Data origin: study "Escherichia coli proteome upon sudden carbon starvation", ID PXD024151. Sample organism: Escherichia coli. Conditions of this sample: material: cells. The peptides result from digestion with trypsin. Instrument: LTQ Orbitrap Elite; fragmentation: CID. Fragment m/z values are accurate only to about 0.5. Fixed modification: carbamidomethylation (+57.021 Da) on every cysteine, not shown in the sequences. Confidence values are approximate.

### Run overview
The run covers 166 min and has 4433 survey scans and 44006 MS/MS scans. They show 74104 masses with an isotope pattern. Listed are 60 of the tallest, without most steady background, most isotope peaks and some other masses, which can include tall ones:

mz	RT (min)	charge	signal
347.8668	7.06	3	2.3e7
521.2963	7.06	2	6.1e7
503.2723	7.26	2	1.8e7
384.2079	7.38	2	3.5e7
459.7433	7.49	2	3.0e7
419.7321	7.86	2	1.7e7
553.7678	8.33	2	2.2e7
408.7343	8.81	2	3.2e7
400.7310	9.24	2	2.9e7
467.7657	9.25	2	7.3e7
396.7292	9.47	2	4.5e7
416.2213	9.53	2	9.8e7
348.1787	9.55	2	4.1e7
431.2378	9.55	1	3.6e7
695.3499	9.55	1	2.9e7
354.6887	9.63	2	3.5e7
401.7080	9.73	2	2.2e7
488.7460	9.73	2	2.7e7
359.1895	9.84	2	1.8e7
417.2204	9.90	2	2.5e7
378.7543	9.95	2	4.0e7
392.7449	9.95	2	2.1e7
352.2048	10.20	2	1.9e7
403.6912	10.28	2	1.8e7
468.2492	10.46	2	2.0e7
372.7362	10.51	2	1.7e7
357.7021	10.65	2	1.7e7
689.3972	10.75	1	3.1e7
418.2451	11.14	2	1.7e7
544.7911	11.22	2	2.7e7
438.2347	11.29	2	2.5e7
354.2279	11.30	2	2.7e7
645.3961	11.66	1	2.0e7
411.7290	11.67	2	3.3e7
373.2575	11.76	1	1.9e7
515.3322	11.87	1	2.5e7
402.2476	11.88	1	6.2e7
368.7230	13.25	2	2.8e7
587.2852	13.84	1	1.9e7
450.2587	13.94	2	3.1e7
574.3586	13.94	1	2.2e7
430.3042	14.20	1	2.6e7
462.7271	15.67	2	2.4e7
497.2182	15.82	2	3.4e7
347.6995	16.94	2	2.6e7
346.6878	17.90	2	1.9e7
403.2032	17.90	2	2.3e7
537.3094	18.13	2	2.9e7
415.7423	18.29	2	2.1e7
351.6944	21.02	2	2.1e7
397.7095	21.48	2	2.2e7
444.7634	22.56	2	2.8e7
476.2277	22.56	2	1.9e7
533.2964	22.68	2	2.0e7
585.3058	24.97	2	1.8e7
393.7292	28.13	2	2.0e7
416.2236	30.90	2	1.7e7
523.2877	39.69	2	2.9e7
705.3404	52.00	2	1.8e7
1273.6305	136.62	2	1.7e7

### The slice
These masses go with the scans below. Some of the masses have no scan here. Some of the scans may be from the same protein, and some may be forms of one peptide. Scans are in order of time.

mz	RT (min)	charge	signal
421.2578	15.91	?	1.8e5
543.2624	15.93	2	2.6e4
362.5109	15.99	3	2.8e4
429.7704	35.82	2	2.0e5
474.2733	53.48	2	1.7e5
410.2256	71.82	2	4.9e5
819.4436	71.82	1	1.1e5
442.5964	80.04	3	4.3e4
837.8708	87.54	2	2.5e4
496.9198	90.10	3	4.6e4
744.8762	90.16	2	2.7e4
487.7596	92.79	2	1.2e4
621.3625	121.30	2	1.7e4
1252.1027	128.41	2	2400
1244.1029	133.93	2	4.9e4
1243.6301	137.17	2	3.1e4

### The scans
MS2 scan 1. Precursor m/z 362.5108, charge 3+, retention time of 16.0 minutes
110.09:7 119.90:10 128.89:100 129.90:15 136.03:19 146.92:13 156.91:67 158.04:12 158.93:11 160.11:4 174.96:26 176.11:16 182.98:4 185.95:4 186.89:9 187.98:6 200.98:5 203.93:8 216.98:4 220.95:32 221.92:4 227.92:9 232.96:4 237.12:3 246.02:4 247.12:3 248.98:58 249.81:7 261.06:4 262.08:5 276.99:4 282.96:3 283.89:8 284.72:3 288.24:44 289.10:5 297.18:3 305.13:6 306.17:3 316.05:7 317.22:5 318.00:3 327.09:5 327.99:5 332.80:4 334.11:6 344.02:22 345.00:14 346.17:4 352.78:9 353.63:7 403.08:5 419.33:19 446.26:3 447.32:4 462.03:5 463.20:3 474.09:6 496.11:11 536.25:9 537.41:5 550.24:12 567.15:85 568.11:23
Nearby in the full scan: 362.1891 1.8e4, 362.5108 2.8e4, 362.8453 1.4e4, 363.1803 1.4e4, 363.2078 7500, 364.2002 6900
Best hit: [Gln->pyro-Glu]-QHPEHADLR
Posterior probability: 95%
Other contenders: none
From: Isochorismate synthase MenF (menF, P38051)
Labelled peaks: immonium H at 110.09, y(1)-H2O at 156.91, y(1) at 174.96, a(2) at 220.95, b(2) at 248.98, y(2) at 288.24, y(3) at 403.08, y(7)²⁺ at 419.33, y(4) at 474.09

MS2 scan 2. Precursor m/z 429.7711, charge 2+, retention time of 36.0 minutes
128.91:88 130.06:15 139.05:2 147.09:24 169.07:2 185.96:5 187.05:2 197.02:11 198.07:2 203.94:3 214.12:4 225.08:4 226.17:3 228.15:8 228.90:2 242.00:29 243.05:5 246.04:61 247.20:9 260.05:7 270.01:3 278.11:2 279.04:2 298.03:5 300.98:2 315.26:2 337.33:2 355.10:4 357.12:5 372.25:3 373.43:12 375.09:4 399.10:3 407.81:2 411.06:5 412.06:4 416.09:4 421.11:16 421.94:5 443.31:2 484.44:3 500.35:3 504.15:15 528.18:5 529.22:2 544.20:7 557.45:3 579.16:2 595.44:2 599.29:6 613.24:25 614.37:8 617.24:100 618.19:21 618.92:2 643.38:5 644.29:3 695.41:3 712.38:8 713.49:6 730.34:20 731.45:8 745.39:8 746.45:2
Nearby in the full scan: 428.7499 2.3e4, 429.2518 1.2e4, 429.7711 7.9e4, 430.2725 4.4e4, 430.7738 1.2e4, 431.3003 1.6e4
Best hit: IKLEEVK
Posterior probability: 99%
Other contenders: none
From: Probable ATP-binding protein YbiT (ybiT, P0A9U5)
Labelled peaks: y(1)-H2O at 128.91, y(1) at 147.09, a(2) at 214.12, b(2)-NH3 at 225.08, b(2) at 242.00, y(2) at 246.04, b(3) at 355.10, y(3)-H2O at 357.12, y(6)²⁺ at 373.43, y(3) at 375.09, y(4) at 504.15, y(5)-H2O at 599.29, b(5) at 613.24, b(5) iso1 at 614.37, y(5) at 617.24, y(5) iso1 at 618.19, b(6) at 712.38, y(6) at 745.39, y(6) iso1 at 746.45

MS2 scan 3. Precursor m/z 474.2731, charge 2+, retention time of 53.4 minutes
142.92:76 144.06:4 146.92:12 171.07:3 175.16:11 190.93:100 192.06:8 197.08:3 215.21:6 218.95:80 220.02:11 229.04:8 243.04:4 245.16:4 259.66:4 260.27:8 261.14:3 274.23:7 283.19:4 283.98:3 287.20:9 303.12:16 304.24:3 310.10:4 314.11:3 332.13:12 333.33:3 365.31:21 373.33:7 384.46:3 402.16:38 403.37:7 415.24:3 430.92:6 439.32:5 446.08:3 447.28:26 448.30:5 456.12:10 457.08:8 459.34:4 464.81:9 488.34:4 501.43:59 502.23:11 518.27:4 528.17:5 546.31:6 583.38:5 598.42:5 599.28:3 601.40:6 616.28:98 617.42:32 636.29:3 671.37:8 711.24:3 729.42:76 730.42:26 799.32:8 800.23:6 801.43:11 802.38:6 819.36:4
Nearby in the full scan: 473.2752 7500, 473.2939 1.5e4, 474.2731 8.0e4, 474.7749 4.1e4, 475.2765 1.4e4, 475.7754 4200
Best hit: SMLDVVRK
Posterior probability: 99%
Other contenders: none
From: Protein GrpE (grpE, P09372)
Labelled peaks: y(1) at 146.92, a(2) at 190.93, b(2) at 218.95, y(2) at 303.12, b(3)-H2O at 314.11, b(3) at 332.13, y(6)²⁺ at 365.31, y(3) at 402.16, b(4) at 447.28, b(4) iso1 at 448.30, y(4) at 501.43, y(4) iso1 at 502.23, b(5)-H2O at 528.17, b(5) at 546.31, y(5) at 616.28, y(5) iso1 at 617.42, y(6) at 729.42, y(6) iso1 at 730.42, b(7) at 801.43, b(7) iso1 at 802.38

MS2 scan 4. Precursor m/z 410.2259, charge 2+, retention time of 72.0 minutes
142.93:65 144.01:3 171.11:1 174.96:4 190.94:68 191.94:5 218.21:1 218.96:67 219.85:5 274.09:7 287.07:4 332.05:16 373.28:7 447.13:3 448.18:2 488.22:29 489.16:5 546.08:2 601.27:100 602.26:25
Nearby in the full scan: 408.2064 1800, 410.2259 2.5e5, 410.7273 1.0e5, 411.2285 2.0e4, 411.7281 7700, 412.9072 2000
Relative to scan 3, the neutral mass is about 128.09 Da lighter. The peaks in common include that scan's b(2), b(3), b(4) and b(5). Shifted by that mass: that scan's y(2) to 174.96 (y(1) here), y(3) to 274.09 (y(2) here), y(4) to 373.28 (y(3) here), y(5) to 488.22 (y(4) here), y(6) to 601.27 (y(5) here).
Best hit: SMLDVVR
Posterior probability: 99%
Other contenders: none
From: Protein GrpE (grpE, P09372)
Labelled peaks: y(1) at 174.96, a(2) at 190.94, b(2) at 218.96, y(2) at 274.09, b(3) at 332.05, y(3) at 373.28, b(4) at 447.13, y(4) at 488.22, y(4) iso1 at 489.16, b(5) at 546.08, y(5) at 601.27, y(5) iso1 at 602.26

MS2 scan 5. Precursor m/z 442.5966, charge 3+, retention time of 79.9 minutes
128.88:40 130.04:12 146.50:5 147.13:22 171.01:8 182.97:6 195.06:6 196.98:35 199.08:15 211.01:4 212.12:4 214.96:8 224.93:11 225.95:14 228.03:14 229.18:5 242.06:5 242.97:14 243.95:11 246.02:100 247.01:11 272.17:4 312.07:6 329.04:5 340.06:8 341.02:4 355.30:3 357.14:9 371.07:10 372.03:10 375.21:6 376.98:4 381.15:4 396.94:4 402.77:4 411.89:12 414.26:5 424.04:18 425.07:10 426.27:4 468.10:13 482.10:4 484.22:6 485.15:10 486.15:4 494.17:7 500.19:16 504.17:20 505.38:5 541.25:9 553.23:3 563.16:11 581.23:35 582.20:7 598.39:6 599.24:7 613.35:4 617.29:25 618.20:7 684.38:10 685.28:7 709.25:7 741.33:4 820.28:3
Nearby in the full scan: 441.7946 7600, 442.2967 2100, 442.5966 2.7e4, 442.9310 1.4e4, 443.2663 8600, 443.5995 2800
Compared with scan 2, this peptide measures about 467.24 Da heavier. The peaks in common include scan 2's y(1), y(2), y(3), y(4) and y(5). Moved by the same mass: that scan's b(2) to 709.25 (b(6) here).
Best hit: [Gln->pyro-Glu]-QIDKIKLEEVK
Posterior probability: 99%
Other contenders: none
From: Probable ATP-binding protein YbiT (ybiT, P0A9U5)
Labelled peaks: y(1)-H2O at 128.88, y(1) at 147.13, a(2) at 196.98, b(2) at 224.93, y(2)-H2O at 228.03, y(2) at 246.02, a(3) at 312.07, b(3) at 340.06, y(3)-H2O at 357.14, y(3) at 375.21, b(7)²⁺ at 411.89, b(4) at 468.10, y(4) at 504.17, b(9)²⁺ at 541.25, b(5)-H2O at 563.16, b(5) at 581.23, b(5) iso1 at 582.20, y(5) at 617.29, y(5) iso1 at 618.20, b(6) at 709.25

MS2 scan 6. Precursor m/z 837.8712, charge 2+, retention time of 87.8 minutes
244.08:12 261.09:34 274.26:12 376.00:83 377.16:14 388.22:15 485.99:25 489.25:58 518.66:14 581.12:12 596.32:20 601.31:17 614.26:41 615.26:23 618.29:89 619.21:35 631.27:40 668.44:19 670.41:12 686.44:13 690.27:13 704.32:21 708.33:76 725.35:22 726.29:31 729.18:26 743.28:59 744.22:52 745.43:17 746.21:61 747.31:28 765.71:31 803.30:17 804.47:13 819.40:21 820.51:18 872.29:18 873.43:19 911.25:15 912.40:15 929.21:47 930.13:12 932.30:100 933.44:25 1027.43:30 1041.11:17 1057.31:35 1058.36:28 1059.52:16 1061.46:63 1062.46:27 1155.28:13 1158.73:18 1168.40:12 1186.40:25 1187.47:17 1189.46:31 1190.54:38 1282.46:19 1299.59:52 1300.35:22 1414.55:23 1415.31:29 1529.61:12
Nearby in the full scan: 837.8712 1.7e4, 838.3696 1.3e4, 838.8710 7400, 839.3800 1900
Best hit: GSDPEQEWQEIDNK
Posterior probability: 99%
Other contenders: none
From: Isochorismate synthase MenF (menF, P38051)
Labelled peaks: y(2)-NH3 at 244.08, y(2) at 261.09, y(3) at 376.00, y(3) iso1 at 377.16, b(5) at 485.99, y(4) at 489.25, b(6)-H2O at 596.32, y(5)-NH3 at 601.31, b(6) at 614.26, y(5) at 618.29, y(5) iso1 at 619.21, y(11)²⁺ at 708.33, b(7)-H2O at 725.35, y(6)-NH3 at 729.18, b(7) at 743.28, y(6) at 746.21, y(6) iso1 at 747.31, y(12)²⁺ at 765.71, b(8)-H2O at 911.25, b(8) at 929.21, b(8) iso1 at 930.13, y(7) at 932.30, y(7) iso1 at 933.44, b(9) at 1057.31, b(9) iso1 at 1058.36, y(8) at 1061.46, y(8) iso1 at 1062.46, b(10)-H2O at 1168.40, b(10) at 1186.40, b(10) iso1 at 1187.47, y(9) at 1189.46, b(11)-NH3 at 1282.46, b(11) at 1299.59, b(12) at 1414.55

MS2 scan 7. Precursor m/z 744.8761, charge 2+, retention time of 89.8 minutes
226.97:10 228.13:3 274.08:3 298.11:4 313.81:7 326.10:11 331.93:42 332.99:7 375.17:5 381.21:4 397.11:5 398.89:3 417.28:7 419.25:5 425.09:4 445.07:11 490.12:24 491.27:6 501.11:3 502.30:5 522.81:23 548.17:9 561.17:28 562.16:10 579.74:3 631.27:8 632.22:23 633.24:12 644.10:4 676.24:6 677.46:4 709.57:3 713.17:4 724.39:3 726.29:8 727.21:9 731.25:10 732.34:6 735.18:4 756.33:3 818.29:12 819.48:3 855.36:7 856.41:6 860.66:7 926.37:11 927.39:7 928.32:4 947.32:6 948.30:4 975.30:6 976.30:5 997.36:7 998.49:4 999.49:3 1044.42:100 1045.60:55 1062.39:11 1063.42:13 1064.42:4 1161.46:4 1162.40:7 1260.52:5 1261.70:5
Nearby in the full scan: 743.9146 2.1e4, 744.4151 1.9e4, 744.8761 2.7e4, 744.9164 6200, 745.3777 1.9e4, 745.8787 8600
Best hit: SDEIPEAAKEIMR
Posterior probability: 99%
Other contenders: none
From: Met repressor (metJ, P0A8U8)
Labelled peaks: b(3) at 331.93, y(3) at 419.25, b(4) at 445.07, y(9)²⁺ at 522.81, y(4) at 548.17, y(5) at 676.24, y(7) at 818.29, y(7) iso1 at 819.48, y(8) at 947.32, y(8) iso1 at 948.30, y(9) at 1044.42, y(9) iso1 at 1045.60

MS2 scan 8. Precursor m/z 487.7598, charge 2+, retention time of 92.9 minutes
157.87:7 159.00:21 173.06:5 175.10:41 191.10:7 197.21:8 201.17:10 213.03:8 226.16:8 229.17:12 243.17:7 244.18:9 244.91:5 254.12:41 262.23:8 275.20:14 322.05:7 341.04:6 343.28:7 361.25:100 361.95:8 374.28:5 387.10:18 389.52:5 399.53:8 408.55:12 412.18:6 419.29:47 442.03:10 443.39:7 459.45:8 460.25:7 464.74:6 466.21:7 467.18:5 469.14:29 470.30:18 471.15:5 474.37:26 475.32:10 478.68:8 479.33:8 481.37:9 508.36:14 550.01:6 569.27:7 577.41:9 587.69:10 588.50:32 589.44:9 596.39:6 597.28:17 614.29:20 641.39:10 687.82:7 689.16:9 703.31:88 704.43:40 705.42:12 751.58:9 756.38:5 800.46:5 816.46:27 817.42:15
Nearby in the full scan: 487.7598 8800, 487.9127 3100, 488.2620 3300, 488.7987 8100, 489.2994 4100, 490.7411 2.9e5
Best hit: ASIDNLWR
Posterior probability: 99%
Other contenders: none
From: Phenylalanine-specific permease (pheP, P24207)
Labelled peaks: y(1) at 175.10, a(3) at 244.18, b(3)-H2O at 254.12, y(2) at 361.25, b(4) at 387.10, y(3) at 474.37, y(3) iso1 at 475.32, y(4) at 588.50, y(4) iso1 at 589.44, b(6)-H2O at 596.39, b(6)-NH3 at 597.28, b(6) at 614.29, y(5) at 703.31, y(5) iso1 at 704.43, b(7) at 800.46, y(6) at 816.46, y(6) iso1 at 817.42

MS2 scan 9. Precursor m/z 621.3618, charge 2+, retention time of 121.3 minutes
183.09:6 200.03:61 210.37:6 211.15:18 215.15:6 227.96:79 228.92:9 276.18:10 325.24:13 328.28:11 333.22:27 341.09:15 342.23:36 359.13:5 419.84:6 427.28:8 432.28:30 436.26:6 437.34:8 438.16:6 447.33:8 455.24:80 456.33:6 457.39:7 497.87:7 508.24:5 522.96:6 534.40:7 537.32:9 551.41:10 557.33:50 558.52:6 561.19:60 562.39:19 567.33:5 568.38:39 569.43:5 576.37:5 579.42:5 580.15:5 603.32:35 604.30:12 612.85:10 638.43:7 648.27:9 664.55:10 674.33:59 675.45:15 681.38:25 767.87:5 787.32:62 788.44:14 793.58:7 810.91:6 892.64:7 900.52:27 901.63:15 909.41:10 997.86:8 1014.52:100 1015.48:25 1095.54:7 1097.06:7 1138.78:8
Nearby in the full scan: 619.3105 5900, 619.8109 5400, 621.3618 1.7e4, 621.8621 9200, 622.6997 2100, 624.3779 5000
Best hit: NLNLLLEVGEK
Posterior probability: 99%
Other contenders: none
From: Probable ATP-binding protein YbiT (ybiT, P0A9U5)
Labelled peaks: a(2) at 200.03, b(2)-NH3 at 211.15, b(2) at 227.96, y(2) at 276.18, b(3)-NH3 at 325.24, y(3) at 333.22, b(3) at 342.23, a(4) at 427.28, y(4) at 432.28, b(4)-H2O at 437.34, b(4) at 455.24, b(4) iso1 at 456.33, b(5)-NH3 at 551.41, y(5) at 561.19, y(5) iso1 at 562.39, b(5) at 568.38, b(5) iso1 at 569.43, y(6) at 674.33, y(6) iso1 at 675.45, b(6) at 681.38, y(7) at 787.32, y(7) iso1 at 788.44, b(7)-NH3 at 793.58, b(8)-NH3 at 892.64, y(8) at 900.52, y(8) iso1 at 901.63, b(8) at 909.41, y(9) at 1014.52, y(9) iso1 at 1015.48, b(10) at 1095.54

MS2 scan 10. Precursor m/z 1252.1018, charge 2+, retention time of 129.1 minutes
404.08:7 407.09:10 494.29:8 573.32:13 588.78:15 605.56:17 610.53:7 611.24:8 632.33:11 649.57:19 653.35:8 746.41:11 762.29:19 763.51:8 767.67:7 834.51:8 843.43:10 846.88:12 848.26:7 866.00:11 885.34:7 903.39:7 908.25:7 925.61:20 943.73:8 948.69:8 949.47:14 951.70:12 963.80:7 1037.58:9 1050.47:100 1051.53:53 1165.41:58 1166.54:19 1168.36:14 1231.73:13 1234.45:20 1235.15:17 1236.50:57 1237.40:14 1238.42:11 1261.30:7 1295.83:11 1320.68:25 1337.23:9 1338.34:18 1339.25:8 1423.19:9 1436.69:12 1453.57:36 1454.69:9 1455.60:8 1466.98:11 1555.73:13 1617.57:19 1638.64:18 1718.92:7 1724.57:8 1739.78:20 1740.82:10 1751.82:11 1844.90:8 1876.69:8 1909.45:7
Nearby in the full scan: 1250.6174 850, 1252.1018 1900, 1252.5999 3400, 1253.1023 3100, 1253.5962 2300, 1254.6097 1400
Best hit: IVM[Oxidation]MSSVTGDMVADPGETAYALTK
Posterior probability: 45%
Other contenders: IVMM[Oxidation]SSVTGDMVADPGETAYALTK (prob. 40%)
The site of the modification is ambiguous.
From: Oxidoreductase UcpA (ucpA, Q8XBJ4)
Labelled peaks (first sequence): b(8)-NH3 at 848.26, y(10) at 1050.47, y(10) iso1 at 1051.53, y(11) at 1165.41, y(11) iso1 at 1166.54, b(11) at 1168.36, y(12) at 1236.50, y(12) iso1 at 1237.40, b(14) at 1453.57, b(14) iso1 at 1454.69, y(16) at 1638.64, y(17) at 1739.78, y(17) iso1 at 1740.82

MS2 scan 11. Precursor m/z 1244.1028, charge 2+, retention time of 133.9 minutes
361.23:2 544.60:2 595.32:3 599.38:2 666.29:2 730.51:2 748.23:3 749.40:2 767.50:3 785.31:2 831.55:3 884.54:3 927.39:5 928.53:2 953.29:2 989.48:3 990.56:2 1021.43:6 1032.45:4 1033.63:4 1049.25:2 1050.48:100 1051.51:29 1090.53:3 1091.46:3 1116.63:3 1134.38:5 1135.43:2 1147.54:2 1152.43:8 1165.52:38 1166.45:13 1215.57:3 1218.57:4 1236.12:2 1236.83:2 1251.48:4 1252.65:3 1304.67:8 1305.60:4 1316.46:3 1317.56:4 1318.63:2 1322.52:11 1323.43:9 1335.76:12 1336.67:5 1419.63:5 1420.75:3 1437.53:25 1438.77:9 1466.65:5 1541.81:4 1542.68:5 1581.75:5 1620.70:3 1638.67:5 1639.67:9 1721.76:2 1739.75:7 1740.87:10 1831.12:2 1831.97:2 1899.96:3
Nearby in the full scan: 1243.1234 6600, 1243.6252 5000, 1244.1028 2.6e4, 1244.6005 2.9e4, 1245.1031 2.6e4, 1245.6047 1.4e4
Best hit: IVMMSSVTGDMVADPGETAYALTK
Posterior probability: 99%
Other contenders: none
From: Oxidoreductase UcpA (ucpA, Q8XBJ4)
Labelled peaks: y(3) at 361.23, y(5) at 595.32, y(6) at 666.29, b(7) at 748.23, y(7) at 767.50, y(9) at 953.29, b(10) at 1021.43, y(10)-H2O at 1032.45, y(10) at 1050.48, y(10) iso1 at 1051.51, b(11)-H2O at 1134.38, y(11)-H2O at 1147.54, b(11) at 1152.43, y(11) at 1165.52, y(11) iso1 at 1166.45, y(12)-H2O at 1218.57, b(12) at 1251.48, b(12) iso1 at 1252.65, b(13)-H2O at 1304.67, b(13)-H2O iso1 at 1305.60, y(13)-H2O at 1317.56, b(13) at 1322.52, b(13) iso1 at 1323.43, y(13) at 1335.76, y(13) iso1 at 1336.67, b(14)-H2O at 1419.63, b(14)-H2O iso1 at 1420.75, b(14) at 1437.53, y(14) at 1466.65, y(15) at 1581.75, y(16)-H2O at 1620.70, y(16) at 1638.67, y(17)-H2O at 1721.76, y(17) at 1739.75

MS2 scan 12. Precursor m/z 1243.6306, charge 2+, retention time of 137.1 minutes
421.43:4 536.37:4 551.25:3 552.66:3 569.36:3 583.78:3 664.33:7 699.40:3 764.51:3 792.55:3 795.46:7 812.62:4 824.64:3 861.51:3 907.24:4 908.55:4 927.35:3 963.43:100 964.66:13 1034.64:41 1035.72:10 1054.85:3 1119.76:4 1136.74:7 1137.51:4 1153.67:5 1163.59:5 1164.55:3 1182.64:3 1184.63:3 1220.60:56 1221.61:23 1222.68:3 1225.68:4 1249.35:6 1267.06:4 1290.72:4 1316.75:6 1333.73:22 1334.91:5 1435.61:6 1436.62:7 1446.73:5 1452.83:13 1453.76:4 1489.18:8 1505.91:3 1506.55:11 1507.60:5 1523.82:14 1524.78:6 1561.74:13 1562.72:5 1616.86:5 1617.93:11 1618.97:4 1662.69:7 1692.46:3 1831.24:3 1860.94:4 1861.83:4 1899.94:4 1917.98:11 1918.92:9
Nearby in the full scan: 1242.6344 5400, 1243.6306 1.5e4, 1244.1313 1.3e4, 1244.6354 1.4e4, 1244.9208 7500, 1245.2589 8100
Best hit: NVQLNGPTTDIIGEAPAMQDVFR
Posterior probability: 99%
Other contenders: none
From: DNA-binding transcriptional regulator NtrC (glnG, P0AFB9)
Labelled peaks: y(3) at 421.43, y(4) at 536.37, b(5)-H2O at 551.25, b(5) at 569.36, y(5) at 664.33, y(6) at 795.46, b(8) at 824.64, b(9)-NH3 at 908.55, y(8) at 963.43, y(9) at 1034.64, y(9) iso1 at 1035.72, b(11)-NH3 at 1136.74, b(11) at 1153.67, y(10) at 1163.59, y(10) iso1 at 1164.55, y(11) at 1220.60, y(11) iso1 at 1221.61, y(12)-NH3 at 1316.75, y(12) at 1333.73, y(12) iso1 at 1334.91, b(14)-NH3 at 1435.61, b(14)-NH3 iso1 at 1436.62, y(13) at 1446.73, b(14) at 1452.83, b(14) iso1 at 1453.76, b(15)-H2O at 1505.91, b(15)-NH3 at 1506.55, b(15)-NH3 iso1 at 1507.60, b(15) at 1523.82, b(15) iso1 at 1524.78, y(14) at 1561.74, y(14) iso1 at 1562.72, y(17) at 1860.94, y(17) iso1 at 1861.83, y(18)-H2O at 1899.94, y(18) at 1917.98, y(18) iso1 at 1918.92

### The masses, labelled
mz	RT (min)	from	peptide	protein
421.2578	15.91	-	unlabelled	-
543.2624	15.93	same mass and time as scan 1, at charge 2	[Gln->pyro-Glu]-QHPEHADLR	menF
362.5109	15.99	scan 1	[Gln->pyro-Glu]-QHPEHADLR	menF
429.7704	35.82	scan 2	IKLEEVK	ybiT
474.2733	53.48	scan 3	SMLDVVRK	grpE
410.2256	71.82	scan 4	SMLDVVR	grpE
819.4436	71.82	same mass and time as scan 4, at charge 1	SMLDVVR	grpE
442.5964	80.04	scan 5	[Gln->pyro-Glu]-QIDKIKLEEVK	ybiT
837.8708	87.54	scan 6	GSDPEQEWQEIDNK	menF
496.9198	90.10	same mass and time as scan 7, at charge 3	SDEIPEAAKEIMR	metJ
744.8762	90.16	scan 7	SDEIPEAAKEIMR	metJ
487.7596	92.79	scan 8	ASIDNLWR	pheP
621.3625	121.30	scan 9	NLNLLLEVGEK	ybiT
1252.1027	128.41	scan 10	IVM[Oxidation]MSSVTGDMVADPGETAYALTK (site uncertain)	ucpA
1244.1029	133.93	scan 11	IVMMSSVTGDMVADPGETAYALTK	ucpA
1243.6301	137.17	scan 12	NVQLNGPTTDIIGEAPAMQDVFR	glnG

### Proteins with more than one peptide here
- Scans 1 and 6: 2 peptides of Isochorismate synthase MenF (menF, P38051). These scans cover residues 85-93 and 407-420 of its 431 residues.
- Scans 2, 5 and 9: 3 peptides of Probable ATP-binding protein YbiT (ybiT, P0A9U5). These scans cover residues 288-298 and 337-347 of its 530 residues.
- Scans 3 and 4: 2 peptides of Protein GrpE (grpE, P09372). These scans cover residues 129-136 of its 197 residues.